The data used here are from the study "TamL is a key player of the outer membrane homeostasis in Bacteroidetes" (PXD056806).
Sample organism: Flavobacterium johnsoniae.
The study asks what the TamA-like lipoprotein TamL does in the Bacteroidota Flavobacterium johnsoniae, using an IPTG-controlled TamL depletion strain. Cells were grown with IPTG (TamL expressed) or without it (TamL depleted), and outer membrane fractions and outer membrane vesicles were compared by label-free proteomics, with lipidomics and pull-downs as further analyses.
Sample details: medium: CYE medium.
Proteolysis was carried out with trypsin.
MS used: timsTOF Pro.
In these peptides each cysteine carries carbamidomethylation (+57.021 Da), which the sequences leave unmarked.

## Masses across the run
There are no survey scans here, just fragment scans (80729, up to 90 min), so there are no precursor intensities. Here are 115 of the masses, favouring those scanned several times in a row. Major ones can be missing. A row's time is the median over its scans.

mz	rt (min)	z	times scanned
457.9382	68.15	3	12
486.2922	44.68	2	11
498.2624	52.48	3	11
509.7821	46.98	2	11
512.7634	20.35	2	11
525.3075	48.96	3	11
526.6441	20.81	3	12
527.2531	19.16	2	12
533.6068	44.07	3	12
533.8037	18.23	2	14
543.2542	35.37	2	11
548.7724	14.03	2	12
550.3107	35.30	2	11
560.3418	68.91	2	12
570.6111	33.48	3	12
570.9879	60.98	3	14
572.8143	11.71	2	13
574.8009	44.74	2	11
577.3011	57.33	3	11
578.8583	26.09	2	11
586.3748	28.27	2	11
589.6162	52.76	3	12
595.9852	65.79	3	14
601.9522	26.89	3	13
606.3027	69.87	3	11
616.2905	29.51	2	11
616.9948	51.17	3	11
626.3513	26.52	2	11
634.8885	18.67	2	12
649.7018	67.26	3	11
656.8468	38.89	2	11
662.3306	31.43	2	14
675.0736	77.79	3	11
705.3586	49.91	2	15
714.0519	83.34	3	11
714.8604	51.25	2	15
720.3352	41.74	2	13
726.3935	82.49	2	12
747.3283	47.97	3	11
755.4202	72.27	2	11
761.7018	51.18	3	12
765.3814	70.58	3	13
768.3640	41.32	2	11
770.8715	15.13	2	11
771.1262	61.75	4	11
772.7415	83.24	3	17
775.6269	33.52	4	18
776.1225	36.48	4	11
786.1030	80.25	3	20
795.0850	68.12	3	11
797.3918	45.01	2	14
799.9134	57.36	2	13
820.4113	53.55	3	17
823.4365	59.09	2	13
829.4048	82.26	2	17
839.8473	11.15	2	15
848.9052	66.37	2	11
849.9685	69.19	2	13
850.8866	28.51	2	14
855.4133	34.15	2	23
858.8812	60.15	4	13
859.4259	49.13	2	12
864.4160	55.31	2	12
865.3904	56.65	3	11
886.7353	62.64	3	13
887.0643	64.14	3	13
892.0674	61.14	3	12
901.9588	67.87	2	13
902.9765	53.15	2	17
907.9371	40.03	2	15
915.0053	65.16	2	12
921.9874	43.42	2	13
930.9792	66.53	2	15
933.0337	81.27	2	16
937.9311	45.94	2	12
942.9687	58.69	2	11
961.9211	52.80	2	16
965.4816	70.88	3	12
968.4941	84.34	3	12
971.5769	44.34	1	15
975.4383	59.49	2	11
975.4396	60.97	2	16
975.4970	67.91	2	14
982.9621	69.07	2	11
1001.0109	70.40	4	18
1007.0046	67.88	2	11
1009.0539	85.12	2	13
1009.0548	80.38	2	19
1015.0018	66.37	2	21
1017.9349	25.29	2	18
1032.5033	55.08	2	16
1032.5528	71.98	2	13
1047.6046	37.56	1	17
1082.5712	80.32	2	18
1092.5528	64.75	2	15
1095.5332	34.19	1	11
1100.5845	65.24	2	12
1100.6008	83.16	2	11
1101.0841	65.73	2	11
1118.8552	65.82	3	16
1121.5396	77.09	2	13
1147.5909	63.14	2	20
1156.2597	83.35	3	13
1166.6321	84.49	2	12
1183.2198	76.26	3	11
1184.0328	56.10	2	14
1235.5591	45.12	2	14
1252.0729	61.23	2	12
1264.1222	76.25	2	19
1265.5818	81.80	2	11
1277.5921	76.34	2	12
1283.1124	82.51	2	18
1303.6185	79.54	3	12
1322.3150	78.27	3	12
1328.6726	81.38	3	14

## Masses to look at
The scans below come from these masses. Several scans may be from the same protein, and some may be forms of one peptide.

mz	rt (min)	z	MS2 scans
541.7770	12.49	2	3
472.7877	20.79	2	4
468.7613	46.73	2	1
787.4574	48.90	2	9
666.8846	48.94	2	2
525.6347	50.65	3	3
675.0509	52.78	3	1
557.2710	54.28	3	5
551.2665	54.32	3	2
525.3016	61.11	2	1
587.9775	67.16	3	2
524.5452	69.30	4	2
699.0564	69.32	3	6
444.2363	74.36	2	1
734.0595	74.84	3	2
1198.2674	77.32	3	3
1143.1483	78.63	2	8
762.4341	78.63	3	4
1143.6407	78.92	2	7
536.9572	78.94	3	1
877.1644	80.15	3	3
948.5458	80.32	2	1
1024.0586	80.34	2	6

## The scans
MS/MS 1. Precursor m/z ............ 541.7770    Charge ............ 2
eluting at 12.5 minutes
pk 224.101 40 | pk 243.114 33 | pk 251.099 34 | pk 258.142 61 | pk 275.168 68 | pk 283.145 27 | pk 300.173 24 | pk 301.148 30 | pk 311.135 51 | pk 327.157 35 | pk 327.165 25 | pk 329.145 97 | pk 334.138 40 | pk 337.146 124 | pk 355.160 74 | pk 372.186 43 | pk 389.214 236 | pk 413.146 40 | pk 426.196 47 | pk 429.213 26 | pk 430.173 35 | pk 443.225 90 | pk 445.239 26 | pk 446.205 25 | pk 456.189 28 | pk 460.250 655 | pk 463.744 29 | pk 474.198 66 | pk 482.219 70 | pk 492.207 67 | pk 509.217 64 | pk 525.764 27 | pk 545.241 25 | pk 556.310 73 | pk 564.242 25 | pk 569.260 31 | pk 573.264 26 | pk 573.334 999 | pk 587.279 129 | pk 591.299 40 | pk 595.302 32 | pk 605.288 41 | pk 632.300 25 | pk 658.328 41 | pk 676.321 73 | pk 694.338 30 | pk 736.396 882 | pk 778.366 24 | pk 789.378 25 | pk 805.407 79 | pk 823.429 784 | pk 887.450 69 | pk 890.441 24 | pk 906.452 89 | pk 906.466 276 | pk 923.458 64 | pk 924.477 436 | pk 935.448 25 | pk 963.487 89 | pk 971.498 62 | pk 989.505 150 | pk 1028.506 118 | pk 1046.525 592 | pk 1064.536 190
Match: GTTSYIANQK 99%
From: TonB-dependent receptor, plug (Fjoh_0928, A5FLE9)
Fragment matches:
275.168: y2
389.214: y3
460.250: y4
573.334: y5
736.396: y6
823.429: y7
924.477: y8
694.338: b7
258.142: y2-NH3
372.186: y3-NH3
443.225: y4-NH3
556.310: y5-NH3
906.466: y8-H2O
329.145: b4-H2O
492.207: b5-H2O
605.288: b6-H2O

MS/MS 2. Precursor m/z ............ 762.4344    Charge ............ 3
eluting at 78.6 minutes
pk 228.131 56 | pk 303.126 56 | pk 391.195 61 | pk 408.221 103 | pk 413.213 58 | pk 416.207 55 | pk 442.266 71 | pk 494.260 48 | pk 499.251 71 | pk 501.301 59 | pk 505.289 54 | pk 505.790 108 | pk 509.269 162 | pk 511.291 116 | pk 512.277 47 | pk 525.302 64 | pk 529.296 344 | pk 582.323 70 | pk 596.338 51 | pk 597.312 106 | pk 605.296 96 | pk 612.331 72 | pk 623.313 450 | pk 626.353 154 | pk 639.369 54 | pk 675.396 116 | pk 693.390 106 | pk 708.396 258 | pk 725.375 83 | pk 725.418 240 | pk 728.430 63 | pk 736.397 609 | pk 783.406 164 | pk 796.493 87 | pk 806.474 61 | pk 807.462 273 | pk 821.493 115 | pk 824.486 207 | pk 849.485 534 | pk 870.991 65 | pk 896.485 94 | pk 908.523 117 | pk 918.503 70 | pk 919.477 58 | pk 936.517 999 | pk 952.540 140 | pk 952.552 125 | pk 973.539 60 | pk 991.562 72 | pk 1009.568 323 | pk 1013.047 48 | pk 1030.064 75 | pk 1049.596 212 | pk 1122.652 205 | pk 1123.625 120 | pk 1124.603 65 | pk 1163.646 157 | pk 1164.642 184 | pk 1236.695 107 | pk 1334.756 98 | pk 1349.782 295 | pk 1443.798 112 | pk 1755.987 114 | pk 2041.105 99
Match: IITNSPVVQGINISLLNTNFK 99%
From: TonB-dependent receptor, plug (Fjoh_0928, A5FLE9)
Fragment matches:
408.221: y3
509.269: y4
623.313: y5
736.397: y6
849.485: y7
936.517: y8
1049.596: y9
525.302: y9^2
1163.646: y10
582.323: y10^2
1030.064: y19^2
442.266: b4
529.296: b5
626.353: b6
725.418: b7
824.486: b8
952.552: b9
1009.568: b10
1122.652: b11
1236.695: b12
1349.782: b13
391.195: y3-NH3
605.296: y5-H2O
918.503: y8-H2O
919.477: y8-NH3
1443.798: y13-H2O
2041.105: y19-H2O
511.291: b5-H2O
512.277: b5-NH3
708.396: b7-NH3
806.474: b8-H2O
807.462: b8-NH3
991.562: b10-H2O
501.301: a5
796.493: a8
413.213: internal QGIN
1164.642: y10 M+1

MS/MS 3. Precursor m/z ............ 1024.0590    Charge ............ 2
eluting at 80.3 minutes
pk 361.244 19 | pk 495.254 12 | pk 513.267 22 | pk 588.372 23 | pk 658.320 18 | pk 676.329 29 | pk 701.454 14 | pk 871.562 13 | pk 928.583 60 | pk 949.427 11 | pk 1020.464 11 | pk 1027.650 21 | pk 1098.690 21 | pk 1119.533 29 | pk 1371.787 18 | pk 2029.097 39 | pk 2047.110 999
Match: GPASSLYGSEAVGGLINIITK 90%
From: TonB-dependent receptor, plug (Fjoh_0928, A5FLE9)
Fragment matches:
361.244: y3
588.372: y5
701.454: y6
871.562: y8
928.583: y9
1027.650: y10
1098.690: y11
1371.787: y14
513.267: b6
676.329: b7
949.427: b10
1020.464: b11
1119.533: b12
495.254: b6-H2O
658.320: b7-H2O
2047.110: prec

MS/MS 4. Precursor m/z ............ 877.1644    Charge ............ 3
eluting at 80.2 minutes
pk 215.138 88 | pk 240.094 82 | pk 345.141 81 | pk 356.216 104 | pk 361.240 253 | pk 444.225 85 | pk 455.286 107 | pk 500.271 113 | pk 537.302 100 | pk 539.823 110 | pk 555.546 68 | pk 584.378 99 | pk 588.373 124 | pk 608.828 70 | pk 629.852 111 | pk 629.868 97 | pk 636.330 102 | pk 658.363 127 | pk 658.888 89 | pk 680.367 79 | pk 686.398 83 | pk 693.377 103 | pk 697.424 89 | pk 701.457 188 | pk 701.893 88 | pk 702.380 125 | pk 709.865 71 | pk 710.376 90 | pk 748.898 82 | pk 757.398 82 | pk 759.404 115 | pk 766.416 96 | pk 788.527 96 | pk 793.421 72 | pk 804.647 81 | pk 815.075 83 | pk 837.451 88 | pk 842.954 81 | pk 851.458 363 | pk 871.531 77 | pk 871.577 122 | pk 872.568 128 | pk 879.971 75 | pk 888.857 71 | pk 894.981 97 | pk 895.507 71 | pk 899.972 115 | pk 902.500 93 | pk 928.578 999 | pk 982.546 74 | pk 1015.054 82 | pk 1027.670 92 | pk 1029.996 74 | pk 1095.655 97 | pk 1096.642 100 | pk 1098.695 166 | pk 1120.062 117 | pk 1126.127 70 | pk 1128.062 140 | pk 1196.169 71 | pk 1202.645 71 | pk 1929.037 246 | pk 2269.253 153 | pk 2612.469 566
Against scan 3, this peptide measures about 582.37 Da heavier. Shared peaks include scan 3's y3, y5, y6, y8, y9, y10 and y11. Moved by the same mass: scan 3's b6 to 1095.655 (b11 here).
Match: IEIVKGPASSLYGSEAVGGLINIITK 99%
From: TonB-dependent receptor, plug (Fjoh_0928, A5FLE9)
Fragment matches:
361.240: y3
588.373: y5
701.457: y6
871.577: y8
928.578: y9
1027.670: y10
1098.695: y11
686.398: y14^2
356.216: b3
455.286: b4
895.507: b9
982.546: b10
1095.655: b11
629.852: b12^2
658.363: b13^2
701.893: b14^2
766.416: b15^2
851.458: b17^2
879.971: b18^2
1929.037: b20
2269.253: b23
759.404: y15-NH3^2
902.500: y18-H2O^2
1015.054: y21-H2O^2
693.377: b14-NH3^2
757.398: b15-H2O^2
793.421: b16-NH3^2
842.954: b17-NH3^2
899.972: b19-NH3^2
1126.127: b23-H2O^2
215.138: a2
345.141: internal GSEA

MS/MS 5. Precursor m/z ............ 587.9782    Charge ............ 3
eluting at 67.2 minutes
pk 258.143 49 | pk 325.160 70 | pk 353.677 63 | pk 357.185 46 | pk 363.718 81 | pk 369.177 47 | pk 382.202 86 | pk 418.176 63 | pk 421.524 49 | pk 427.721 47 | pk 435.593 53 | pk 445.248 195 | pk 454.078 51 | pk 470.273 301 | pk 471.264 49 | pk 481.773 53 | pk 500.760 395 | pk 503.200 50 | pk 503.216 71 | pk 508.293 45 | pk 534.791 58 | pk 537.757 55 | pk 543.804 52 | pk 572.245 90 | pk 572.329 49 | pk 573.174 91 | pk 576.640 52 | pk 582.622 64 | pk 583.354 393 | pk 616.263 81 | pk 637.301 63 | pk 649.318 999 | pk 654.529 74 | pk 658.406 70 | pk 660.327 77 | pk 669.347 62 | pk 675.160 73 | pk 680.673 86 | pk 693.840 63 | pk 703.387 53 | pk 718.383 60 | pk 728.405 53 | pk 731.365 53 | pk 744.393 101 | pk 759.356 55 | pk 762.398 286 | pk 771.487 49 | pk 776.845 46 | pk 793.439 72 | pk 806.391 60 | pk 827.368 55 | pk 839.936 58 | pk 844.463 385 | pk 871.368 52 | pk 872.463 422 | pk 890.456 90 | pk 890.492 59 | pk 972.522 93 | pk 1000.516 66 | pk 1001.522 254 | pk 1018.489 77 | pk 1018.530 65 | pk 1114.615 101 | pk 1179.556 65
Match: RAELIGS(-18.01)YQLPFEEK 40%
From: TonB-dependent receptor, plug (Fjoh_0928, A5FLE9), if the peptide is right
Fragment matches:
649.318: y5
325.160: y5^2
762.398: y6
890.456: y7
1179.556: y10
357.185: b3
470.273: b4
583.354: b5
872.463: b8
1000.516: b9
500.760: b9^2
258.143: y2-H2O
744.393: y6-H2O
427.721: b8-H2O^2
844.463: a8
972.522: a9

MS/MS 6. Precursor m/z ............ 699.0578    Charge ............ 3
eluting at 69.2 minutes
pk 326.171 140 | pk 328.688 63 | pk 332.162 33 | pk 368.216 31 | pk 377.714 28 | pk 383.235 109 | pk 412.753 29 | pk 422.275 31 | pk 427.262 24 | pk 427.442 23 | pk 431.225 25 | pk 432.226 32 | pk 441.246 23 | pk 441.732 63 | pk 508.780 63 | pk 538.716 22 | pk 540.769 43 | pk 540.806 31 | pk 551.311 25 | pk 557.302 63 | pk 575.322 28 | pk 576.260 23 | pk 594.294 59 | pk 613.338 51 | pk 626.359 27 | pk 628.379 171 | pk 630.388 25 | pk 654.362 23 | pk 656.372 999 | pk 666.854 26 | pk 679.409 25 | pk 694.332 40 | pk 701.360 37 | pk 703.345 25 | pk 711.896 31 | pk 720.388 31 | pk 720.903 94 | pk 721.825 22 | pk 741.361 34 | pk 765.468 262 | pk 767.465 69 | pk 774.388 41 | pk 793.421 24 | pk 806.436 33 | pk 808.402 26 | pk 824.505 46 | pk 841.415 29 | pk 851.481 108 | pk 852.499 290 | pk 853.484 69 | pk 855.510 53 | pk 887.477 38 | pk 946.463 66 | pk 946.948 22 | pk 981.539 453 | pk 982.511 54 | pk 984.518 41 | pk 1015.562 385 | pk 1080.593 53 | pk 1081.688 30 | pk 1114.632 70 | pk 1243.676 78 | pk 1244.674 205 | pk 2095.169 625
Match: RLESAVPVEVYSPVFFKK 90%
From: TonB-dependent receptor, plug (Fjoh_0928, A5FLE9)
Fragment matches:
422.275: y3
765.468: y6
383.235: y6^2
1015.562: y8
1114.632: y9
720.388: y12^2
557.302: b5
656.372: b6
328.688: b6^2
852.499: b8
981.539: b9
1080.593: b10
540.806: b10^2
1243.676: b11
711.896: y12-NH3^2
368.216: b7-H2O^2
613.338: b11-H2O^2
628.379: a6
2095.169: prec
326.171: internal PVE
431.225: internal SPVF

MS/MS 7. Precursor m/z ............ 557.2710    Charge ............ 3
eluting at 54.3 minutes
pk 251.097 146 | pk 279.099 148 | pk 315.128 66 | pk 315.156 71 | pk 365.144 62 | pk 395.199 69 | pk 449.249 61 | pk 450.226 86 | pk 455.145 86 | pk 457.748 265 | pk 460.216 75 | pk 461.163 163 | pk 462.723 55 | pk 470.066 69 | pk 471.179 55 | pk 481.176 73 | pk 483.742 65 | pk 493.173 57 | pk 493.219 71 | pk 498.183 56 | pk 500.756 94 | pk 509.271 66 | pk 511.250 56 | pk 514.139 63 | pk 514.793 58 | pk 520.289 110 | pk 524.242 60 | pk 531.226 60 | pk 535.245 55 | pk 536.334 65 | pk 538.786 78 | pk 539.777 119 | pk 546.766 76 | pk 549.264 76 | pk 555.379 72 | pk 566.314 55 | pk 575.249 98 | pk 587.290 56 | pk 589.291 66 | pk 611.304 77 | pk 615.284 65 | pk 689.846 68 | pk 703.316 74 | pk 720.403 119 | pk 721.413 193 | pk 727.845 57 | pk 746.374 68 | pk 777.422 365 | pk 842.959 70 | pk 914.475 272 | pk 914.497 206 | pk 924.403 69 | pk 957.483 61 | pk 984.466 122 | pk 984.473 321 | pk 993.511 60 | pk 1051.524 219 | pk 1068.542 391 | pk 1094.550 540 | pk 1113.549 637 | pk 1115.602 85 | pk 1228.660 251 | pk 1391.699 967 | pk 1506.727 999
Match: YDYNSIHGSIFTPR 99%
From: TonB-dependent receptor, plug (Fjoh_0928, A5FLE9)
Fragment matches:
520.289: y4
720.403: y6
777.422: y7
914.475: y8
457.748: y8^2
1228.660: y11
1391.699: y12
1506.727: y13
279.099: b2
365.144: internal YNS

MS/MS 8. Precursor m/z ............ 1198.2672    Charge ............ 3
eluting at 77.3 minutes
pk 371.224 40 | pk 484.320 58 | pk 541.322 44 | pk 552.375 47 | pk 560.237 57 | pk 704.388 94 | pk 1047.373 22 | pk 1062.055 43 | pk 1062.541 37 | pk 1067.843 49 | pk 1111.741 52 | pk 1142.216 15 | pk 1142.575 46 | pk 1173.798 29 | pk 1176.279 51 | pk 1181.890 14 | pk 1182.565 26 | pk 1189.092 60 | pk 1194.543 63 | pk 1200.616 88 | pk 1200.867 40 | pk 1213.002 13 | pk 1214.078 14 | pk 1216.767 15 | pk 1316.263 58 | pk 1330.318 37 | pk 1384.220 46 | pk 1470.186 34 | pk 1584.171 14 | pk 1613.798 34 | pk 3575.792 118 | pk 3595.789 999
Match: AVSLIGINYFNYDQVIDKDKDNFTDVTLSER 60%
From: TonB-dependent receptor, plug (Fjoh_0928, A5FLE9), if the peptide is right
Fragment matches:
704.388: y6
1062.055: y18^2
1470.186: y24^2
371.224: b4
484.320: b5

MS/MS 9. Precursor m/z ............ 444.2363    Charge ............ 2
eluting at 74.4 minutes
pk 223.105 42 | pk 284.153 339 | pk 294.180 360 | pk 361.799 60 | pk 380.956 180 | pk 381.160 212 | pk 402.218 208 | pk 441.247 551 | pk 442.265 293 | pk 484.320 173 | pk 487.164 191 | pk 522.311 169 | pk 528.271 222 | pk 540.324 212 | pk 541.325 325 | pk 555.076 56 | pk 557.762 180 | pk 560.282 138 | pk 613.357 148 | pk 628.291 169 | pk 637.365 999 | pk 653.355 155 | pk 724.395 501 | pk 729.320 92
Match: YSPVFFK 99%
From: TonB-dependent receptor, plug (Fjoh_0928, A5FLE9)
Fragment matches:
294.180: y2
441.247: y3
540.324: y4
637.365: y5
724.395: y6
223.105: a2

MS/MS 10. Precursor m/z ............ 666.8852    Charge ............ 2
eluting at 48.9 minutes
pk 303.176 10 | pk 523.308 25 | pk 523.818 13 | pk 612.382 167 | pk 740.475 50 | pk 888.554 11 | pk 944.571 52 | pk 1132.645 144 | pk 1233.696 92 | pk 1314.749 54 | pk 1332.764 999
Match: VTSTGFKPIVQR 99%
From: TonB-dependent receptor, plug (Fjoh_0928, A5FLE9)
Fragment matches:
303.176: y2
612.382: y5
740.475: y6
944.571: y8
523.308: y9^2
1132.645: y10
1233.696: y11
1332.764: prec

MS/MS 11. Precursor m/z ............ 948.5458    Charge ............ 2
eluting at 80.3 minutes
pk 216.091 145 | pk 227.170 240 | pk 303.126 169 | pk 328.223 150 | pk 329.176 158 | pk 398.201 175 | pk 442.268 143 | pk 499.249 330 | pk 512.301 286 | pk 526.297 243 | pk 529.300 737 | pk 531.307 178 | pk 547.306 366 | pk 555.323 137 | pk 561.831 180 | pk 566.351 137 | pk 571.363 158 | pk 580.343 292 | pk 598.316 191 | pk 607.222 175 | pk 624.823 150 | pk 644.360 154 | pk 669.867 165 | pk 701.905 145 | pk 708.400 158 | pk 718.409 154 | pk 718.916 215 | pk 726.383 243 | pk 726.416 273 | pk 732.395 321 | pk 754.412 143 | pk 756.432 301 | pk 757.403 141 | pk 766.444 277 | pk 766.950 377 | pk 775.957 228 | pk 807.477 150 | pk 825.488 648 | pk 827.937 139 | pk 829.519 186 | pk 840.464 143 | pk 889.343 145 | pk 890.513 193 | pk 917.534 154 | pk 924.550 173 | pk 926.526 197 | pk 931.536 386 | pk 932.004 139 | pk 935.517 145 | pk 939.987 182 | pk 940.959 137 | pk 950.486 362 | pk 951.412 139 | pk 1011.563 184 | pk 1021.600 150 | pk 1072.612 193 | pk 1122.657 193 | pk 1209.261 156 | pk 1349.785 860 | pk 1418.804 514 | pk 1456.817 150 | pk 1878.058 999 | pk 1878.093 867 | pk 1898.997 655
Relative to scan 2, the neutral mass is about 389.20 Da lighter. The peaks in common include that scan's b4, b5, b11 and b13. Shifted by that mass: scan 2's y8 to 547.306 (y5 here).
Match: IITNSPVVQGINISLLNT 85%
From: TonB-dependent receptor, plug (Fjoh_0928, A5FLE9)
Fragment matches:
547.306: y5
1072.612: y10
328.223: b3
442.268: b4
529.300: b5
1122.657: b11
1349.785: b13
756.432: y7-H2O
926.526: y9-H2O
708.400: b7-NH3
935.517: b9-NH3
1418.804: b14-H2O

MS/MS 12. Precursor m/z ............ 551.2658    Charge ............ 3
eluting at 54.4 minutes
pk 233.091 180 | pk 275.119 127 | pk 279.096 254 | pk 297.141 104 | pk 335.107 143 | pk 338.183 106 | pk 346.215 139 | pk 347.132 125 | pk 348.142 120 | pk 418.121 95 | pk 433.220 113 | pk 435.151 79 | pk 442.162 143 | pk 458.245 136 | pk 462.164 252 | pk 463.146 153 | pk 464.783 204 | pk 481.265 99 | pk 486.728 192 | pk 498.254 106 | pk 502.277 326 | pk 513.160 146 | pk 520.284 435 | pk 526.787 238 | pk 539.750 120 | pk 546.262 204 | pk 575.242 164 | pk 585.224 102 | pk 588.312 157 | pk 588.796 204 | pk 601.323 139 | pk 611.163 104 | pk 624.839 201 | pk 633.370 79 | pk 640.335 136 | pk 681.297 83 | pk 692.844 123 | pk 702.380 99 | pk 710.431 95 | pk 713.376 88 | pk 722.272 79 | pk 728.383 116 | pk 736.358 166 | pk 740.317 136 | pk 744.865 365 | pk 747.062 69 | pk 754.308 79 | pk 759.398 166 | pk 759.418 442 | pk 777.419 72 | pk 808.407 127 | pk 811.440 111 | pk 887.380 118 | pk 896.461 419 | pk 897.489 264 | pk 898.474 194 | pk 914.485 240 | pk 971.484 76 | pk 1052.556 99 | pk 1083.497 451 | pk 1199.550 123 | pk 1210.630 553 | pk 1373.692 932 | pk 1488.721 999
Match: unassigned

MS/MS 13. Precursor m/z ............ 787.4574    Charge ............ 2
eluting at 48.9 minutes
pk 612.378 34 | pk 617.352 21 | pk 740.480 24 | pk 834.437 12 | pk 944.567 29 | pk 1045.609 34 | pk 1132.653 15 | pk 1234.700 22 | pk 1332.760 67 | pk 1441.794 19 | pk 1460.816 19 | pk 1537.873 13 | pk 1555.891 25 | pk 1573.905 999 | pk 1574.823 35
Against scan 10, this peptide measures about 241.14 Da heavier. The peaks in common include scan 10's y5, y6, y8 and y10.
Match: IQVTSTGFKPIVQR 99%
From: TonB-dependent receptor, plug (Fjoh_0928, A5FLE9)
Fragment matches:
612.378: y5
740.480: y6
944.567: y8
1045.609: y9
1132.653: y10
617.352: y11^2
1332.760: y12
1460.816: y13
834.437: b8
1573.905: prec

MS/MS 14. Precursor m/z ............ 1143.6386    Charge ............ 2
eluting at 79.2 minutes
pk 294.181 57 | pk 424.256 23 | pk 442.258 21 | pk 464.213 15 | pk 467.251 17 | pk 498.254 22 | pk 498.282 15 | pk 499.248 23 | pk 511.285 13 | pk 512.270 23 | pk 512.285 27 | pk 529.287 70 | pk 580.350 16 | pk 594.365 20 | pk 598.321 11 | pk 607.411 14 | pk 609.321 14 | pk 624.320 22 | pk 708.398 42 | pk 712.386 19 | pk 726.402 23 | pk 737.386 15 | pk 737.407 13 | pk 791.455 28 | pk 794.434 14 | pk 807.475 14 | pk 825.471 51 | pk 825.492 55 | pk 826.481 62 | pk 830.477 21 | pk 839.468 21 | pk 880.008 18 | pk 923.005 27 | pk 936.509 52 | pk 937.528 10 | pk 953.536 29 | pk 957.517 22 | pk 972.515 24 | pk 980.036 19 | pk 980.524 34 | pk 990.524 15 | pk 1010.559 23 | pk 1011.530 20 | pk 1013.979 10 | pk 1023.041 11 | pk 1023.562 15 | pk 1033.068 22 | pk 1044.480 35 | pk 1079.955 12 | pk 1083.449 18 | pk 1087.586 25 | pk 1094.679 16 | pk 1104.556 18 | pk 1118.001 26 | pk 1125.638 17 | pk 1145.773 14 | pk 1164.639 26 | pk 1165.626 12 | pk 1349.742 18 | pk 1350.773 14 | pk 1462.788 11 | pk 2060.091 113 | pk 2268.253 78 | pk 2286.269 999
Match: no confident match

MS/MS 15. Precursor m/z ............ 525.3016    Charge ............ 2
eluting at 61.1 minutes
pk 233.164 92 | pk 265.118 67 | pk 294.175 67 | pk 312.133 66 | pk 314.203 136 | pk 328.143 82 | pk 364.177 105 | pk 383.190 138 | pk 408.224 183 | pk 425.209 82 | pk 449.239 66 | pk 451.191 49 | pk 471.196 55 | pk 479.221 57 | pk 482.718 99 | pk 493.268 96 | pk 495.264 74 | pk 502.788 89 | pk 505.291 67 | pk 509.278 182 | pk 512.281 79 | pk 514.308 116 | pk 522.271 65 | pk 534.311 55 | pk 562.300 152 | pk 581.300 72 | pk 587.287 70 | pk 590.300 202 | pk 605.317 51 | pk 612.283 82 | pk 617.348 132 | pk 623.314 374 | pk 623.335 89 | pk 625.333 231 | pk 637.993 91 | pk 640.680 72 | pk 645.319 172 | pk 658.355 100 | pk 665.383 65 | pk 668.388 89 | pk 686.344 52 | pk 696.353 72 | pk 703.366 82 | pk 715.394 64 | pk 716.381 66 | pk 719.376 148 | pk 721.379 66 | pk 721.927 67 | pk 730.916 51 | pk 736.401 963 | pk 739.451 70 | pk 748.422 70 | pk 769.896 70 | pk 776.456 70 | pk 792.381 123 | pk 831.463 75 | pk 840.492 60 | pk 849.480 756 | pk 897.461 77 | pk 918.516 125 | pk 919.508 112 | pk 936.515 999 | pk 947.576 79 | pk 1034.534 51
Against scan 2, the neutral mass is about 1235.69 Da lighter. The peaks in common include scan 2's y3, y4, y5, y6, y7 and y8.
Match: ISLLNTNFK 99%
From: TonB-dependent receptor, plug (Fjoh_0928, A5FLE9)
Fragment matches:
294.175: y2
408.224: y3
509.278: y4
623.314: y5
736.401: y6
849.480: y7
936.515: y8
314.203: b3
719.376: y6-NH3
831.463: y7-H2O
918.516: y8-H2O

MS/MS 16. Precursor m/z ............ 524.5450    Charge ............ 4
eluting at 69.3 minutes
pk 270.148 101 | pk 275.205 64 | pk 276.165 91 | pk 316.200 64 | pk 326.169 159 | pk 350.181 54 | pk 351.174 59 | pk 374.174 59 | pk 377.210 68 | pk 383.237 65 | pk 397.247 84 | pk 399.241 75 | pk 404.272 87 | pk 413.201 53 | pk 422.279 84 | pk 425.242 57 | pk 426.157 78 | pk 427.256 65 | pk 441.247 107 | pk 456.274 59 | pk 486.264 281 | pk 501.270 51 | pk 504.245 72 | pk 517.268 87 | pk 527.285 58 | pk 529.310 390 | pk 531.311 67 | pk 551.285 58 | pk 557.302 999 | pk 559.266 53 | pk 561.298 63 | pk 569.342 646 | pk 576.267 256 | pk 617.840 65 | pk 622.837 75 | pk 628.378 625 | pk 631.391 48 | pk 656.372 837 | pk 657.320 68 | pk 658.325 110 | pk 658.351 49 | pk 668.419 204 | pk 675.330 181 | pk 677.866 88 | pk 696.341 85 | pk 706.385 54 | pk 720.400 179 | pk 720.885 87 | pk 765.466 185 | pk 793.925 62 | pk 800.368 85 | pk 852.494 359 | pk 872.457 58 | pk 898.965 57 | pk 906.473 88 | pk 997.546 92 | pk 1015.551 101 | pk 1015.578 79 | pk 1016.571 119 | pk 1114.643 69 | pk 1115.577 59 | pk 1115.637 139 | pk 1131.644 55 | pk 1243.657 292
The same neutral mass as scan 6, at another charge and at about the same time. Recurring here: scan 6's b8, b11, y3, y6, y6^2, y8, y9 and y12^2.
Match: RLESAVPVEVYSPVFFKK 99%
From: TonB-dependent receptor, plug (Fjoh_0928, A5FLE9)
Fragment matches:
275.205: y2
422.279: y3
569.342: y4
668.419: y5
765.466: y6
383.237: y6^2
1015.551: y8
1114.643: y9
720.400: y12^2
399.241: b3
486.264: b4
557.302: b5
656.372: b6
377.210: b7^2
852.494: b8
1243.657: b11
997.546: y8-H2O
270.148: b5-H2O^2
529.310: a5
628.378: a6
326.169: internal PVE
425.242: internal VPVE
675.330: internal PVEVYS

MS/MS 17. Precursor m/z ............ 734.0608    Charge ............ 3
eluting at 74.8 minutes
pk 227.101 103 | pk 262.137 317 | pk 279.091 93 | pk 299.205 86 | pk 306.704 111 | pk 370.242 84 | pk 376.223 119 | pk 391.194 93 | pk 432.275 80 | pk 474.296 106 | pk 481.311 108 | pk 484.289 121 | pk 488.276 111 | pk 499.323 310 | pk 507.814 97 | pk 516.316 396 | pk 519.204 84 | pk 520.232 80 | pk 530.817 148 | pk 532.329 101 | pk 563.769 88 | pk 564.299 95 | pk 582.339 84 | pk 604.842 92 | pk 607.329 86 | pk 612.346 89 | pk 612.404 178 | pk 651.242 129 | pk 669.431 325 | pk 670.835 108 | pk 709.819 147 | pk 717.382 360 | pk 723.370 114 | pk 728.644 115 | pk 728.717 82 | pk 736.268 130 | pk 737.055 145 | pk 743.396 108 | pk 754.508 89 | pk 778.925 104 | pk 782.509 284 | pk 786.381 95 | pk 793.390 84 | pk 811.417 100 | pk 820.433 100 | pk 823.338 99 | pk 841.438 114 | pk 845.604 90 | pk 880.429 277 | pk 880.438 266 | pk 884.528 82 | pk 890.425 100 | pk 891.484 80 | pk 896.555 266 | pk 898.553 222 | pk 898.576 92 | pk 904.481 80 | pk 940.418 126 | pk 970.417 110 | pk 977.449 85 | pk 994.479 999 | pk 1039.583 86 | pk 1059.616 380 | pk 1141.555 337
Match: KAVSLIGINYFNYDQVIDK 99%
From: TonB-dependent receptor, plug (Fjoh_0928, A5FLE9)
Fragment matches:
262.137: y2
474.296: y4
717.382: y6
880.438: y7
994.479: y8
1141.555: y9
709.819: y11^2
299.205: b3
499.323: b5
612.404: b6
306.704: b6^2
669.431: b7
782.509: b8
896.555: b9
1059.616: b10
977.449: y8-NH3
786.381: y13-NH3^2
481.311: b5-H2O
904.481: b16-H2O^2
391.194: internal INY

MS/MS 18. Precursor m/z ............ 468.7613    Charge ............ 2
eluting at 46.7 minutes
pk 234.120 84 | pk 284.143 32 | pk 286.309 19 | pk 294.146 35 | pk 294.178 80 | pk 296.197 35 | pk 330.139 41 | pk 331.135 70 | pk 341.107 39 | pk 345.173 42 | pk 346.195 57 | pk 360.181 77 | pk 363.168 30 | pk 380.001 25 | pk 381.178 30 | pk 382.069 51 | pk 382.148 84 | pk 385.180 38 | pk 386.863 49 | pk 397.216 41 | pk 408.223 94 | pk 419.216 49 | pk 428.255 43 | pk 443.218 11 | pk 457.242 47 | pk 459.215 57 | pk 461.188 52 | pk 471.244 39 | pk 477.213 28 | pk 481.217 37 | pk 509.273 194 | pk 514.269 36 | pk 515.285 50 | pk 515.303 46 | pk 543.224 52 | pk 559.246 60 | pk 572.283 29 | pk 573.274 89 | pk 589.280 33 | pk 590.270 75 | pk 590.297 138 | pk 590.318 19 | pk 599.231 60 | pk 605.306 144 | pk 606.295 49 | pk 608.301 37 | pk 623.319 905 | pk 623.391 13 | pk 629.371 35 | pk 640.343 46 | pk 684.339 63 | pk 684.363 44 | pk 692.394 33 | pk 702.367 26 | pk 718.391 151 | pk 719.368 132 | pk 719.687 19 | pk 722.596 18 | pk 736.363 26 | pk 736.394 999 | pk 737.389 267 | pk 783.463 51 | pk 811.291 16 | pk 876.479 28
Relative to scan 15, this peptide measures about 113.08 Da lighter. The peaks in common include scan 15's y2, y3, y4, y5 and y6.
Match: SLLNTNFK 99%
From: TonB-dependent receptor, plug (Fjoh_0928, A5FLE9)
Fragment matches:
294.178: y2
408.223: y3
509.273: y4
623.319: y5
736.394: y6
428.255: b4
605.306: y5-H2O
606.295: y5-NH3
718.391: y6-H2O
719.368: y6-NH3
296.197: b3-H2O
330.139: internal NTN
363.168: internal TNF

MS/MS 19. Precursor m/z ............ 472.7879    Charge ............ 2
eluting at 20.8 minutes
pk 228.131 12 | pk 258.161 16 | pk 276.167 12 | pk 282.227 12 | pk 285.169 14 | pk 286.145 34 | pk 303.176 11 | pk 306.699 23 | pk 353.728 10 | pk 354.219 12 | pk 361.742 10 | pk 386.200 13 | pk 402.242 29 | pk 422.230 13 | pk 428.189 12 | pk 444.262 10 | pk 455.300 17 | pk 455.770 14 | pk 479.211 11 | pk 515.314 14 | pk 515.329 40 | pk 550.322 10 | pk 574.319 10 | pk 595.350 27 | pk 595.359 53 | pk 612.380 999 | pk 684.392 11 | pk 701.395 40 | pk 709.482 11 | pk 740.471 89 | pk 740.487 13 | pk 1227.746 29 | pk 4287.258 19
Relative to scan 10, this peptide measures about 388.19 Da lighter. Recurring here: that scan's y2, y5 and y6.
Match: GFKPIVQR 99%
From: TonB-dependent receptor, plug (Fjoh_0928, A5FLE9)
Fragment matches:
303.176: y2
402.242: y3
515.329: y4
612.380: y5
306.699: y5^2
740.471: y6
595.359: y5-NH3
276.167: internal FK

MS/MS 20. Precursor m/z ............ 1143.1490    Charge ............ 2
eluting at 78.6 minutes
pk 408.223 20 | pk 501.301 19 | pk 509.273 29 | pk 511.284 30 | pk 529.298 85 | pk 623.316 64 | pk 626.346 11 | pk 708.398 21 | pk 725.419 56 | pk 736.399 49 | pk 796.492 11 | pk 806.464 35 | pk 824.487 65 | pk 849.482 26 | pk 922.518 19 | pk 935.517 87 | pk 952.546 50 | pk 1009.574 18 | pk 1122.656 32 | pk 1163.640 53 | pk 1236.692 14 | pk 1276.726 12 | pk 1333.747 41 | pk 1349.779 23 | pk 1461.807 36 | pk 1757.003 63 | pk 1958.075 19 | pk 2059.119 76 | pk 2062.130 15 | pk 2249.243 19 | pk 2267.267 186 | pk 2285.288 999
Same neutral mass as scan 2, in a different charge state and at about the same time. The peaks in common include scan 2's b12, b13, y3, y4, y5, y6, y7 and y10.
Match: IITNSPVVQGINISLLNTNFK 99%
From: TonB-dependent receptor, plug (Fjoh_0928, A5FLE9)
Fragment matches:
408.223: y3
509.273: y4
623.316: y5
736.399: y6
849.482: y7
1163.640: y10
1276.726: y11
1333.747: y12
1461.807: y13
1757.003: y16
922.518: y17^2
1958.075: y18
2059.119: y19
529.298: b5
626.346: b6
725.419: b7
824.487: b8
952.546: b9
1009.574: b10
1122.656: b11
1236.692: b12
1349.779: b13
511.284: b5-H2O
708.398: b7-NH3
935.517: b9-NH3
501.301: a5
796.492: a8
2285.288: prec

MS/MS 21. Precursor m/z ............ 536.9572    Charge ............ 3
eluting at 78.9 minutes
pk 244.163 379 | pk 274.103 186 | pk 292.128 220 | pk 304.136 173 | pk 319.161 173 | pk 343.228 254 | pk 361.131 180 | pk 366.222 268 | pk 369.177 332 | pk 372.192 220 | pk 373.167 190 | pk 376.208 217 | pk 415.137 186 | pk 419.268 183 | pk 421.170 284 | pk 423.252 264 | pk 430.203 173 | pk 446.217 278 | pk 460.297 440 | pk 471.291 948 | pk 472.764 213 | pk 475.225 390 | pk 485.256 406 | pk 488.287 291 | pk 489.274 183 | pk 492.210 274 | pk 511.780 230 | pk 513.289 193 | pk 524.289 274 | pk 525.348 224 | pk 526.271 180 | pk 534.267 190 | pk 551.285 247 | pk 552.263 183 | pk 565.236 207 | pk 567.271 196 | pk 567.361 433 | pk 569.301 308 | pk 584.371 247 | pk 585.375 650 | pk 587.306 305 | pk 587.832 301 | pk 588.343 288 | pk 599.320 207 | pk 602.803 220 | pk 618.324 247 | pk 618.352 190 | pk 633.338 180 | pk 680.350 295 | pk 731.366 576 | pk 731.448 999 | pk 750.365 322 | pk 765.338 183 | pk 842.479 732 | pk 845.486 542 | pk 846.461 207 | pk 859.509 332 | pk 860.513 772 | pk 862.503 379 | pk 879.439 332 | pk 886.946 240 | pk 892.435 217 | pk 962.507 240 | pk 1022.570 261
Match: TDSLGIYQFLNIPK 90%
From: TonB-dependent receptor, plug (Fjoh_0928, A5FLE9)
Fragment matches:
244.163: y2
471.291: y4
584.371: y5
731.448: y6
366.222: y6^2
859.509: y7
1022.570: y8
511.780: y8^2
587.306: b6
750.365: b7
567.361: y5-NH3
842.479: y7-NH3
569.301: b6-H2O
488.287: internal FLNI

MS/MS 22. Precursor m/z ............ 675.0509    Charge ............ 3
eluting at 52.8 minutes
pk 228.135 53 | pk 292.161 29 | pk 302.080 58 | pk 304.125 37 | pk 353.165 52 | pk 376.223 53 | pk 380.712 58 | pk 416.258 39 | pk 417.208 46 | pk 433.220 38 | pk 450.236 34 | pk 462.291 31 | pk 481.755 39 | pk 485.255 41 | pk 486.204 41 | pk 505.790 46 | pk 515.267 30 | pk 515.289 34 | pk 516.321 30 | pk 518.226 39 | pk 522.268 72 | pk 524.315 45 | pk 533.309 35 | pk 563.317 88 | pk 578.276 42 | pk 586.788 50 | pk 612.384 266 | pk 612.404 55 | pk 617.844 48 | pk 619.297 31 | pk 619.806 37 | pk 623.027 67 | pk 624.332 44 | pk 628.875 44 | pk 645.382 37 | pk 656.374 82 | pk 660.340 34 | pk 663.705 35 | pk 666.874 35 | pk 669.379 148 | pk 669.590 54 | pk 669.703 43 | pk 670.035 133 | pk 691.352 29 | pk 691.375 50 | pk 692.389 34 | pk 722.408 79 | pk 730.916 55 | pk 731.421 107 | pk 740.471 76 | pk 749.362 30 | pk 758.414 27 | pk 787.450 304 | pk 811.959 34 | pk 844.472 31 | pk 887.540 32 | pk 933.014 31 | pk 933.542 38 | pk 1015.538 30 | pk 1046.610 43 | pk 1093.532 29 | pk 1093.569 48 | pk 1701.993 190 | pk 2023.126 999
Match: GTYKIQVTSTGFKPIVQR 90%
From: TonB-dependent receptor, plug (Fjoh_0928, A5FLE9)
Fragment matches:
612.384: y5
740.471: y6
887.540: y7
666.874: y12^2
730.916: y13^2
787.450: y14^2
1701.993: y15
450.236: b4
563.317: b5
691.375: b6
722.408: y13-NH3^2
304.125: b3-H2O
669.379: prec-NH3^3
2023.126: prec
533.309: internal YKIQ

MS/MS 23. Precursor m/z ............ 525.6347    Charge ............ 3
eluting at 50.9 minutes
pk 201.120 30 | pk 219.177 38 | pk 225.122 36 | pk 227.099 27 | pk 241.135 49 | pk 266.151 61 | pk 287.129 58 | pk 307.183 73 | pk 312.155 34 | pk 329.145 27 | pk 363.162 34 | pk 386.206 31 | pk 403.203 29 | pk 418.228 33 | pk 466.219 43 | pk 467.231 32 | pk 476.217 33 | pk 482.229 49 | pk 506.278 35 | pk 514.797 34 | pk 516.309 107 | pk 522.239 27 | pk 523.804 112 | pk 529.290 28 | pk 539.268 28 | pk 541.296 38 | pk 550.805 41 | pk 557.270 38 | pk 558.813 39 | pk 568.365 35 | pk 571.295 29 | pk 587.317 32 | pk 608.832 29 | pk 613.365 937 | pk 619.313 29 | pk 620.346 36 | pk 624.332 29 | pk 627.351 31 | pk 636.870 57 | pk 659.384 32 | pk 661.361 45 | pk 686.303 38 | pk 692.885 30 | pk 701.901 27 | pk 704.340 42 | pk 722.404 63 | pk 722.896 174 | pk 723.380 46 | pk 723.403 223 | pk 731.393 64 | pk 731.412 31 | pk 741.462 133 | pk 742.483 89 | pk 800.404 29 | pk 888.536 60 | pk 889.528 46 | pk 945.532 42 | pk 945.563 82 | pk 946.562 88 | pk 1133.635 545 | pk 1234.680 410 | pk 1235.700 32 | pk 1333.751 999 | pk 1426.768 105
Against scan 13, this peptide measures about 0.98 Da heavier. Shifted by that mass: that scan's y5 to 613.365, y6 to 741.462, y8 to 945.563, y10 to 1133.635, y12 to 1333.751.
Match: IQVTSTGFKPIVQ(+0.98)R 98%
From: TonB-dependent receptor, plug (Fjoh_0928, A5FLE9)
Fragment matches:
516.309: y4
613.365: y5
307.183: y5^2
741.462: y6
888.536: y7
945.563: y8
523.804: y9^2
1133.635: y10
1234.680: y11
1333.751: y12
731.412: y13^2
529.290: b5
287.129: y2-NH3
386.206: y3-NH3
514.797: y9-H2O^2
558.813: y10-NH3^2
608.832: y11-H2O^2
722.404: y13-H2O^2
722.896: y13-NH3^2
225.122: b2-NH3
723.403: y13-NH3^2 M+1
946.562: y8 M+1

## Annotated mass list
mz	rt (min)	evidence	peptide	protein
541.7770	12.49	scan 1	GTTSYIANQK	TonB-dependent receptor, plug (A5FLE9)
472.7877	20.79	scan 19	GFKPIVQR	TonB-dependent receptor, plug (A5FLE9)
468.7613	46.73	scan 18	SLLNTNFK	TonB-dependent receptor, plug (A5FLE9)
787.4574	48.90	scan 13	IQVTSTGFKPIVQR	TonB-dependent receptor, plug (A5FLE9)
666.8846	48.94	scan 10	VTSTGFKPIVQR	TonB-dependent receptor, plug (A5FLE9)
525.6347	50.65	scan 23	IQVTSTGFKPIVQ(+0.98)R	TonB-dependent receptor, plug (A5FLE9)
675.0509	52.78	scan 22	GTYKIQVTSTGFKPIVQR	TonB-dependent receptor, plug (A5FLE9)
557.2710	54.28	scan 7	YDYNSIHGSIFTPR	TonB-dependent receptor, plug (A5FLE9)
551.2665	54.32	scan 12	not assigned	-
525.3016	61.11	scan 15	ISLLNTNFK	TonB-dependent receptor, plug (A5FLE9)
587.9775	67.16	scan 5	RAELIGS(-18.01)YQLPFEEK (only a guess)	TonB-dependent receptor, plug (A5FLE9), if the peptide is right
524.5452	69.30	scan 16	RLESAVPVEVYSPVFFKK	TonB-dependent receptor, plug (A5FLE9)
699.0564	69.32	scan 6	RLESAVPVEVYSPVFFKK	TonB-dependent receptor, plug (A5FLE9)
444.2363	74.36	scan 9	YSPVFFK	TonB-dependent receptor, plug (A5FLE9)
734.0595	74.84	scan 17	KAVSLIGINYFNYDQVIDK	TonB-dependent receptor, plug (A5FLE9)
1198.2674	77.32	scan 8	AVSLIGINYFNYDQVIDKDKDNFTDVTLSER (uncertain)	TonB-dependent receptor, plug (A5FLE9), if the peptide is right
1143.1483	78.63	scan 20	IITNSPVVQGINISLLNTNFK	TonB-dependent receptor, plug (A5FLE9)
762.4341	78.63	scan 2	IITNSPVVQGINISLLNTNFK	TonB-dependent receptor, plug (A5FLE9)
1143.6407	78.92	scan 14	not assigned	-
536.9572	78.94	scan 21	TDSLGIYQFLNIPK	TonB-dependent receptor, plug (A5FLE9)
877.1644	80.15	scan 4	IEIVKGPASSLYGSEAVGGLINIITK	TonB-dependent receptor, plug (A5FLE9)
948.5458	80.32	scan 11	IITNSPVVQGINISLLNT	TonB-dependent receptor, plug (A5FLE9)
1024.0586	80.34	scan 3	GPASSLYGSEAVGGLINIITK	TonB-dependent receptor, plug (A5FLE9)

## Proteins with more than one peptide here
- Scans 1, 2, 3, 4, 6, 7, 9, 10, 11, 13, 15, 16, 17, 18, 19, 20, 21, 22 and 23: 16 peptides of TonB-dependent receptor, plug (Fjoh_0928, A5FLE9). These scans cover residues 25-45, 48-79, 115-132, 202-227, 260-278, 376-385 and 451-464 of its 750 residues. Scans 5 and 8 may belong here too.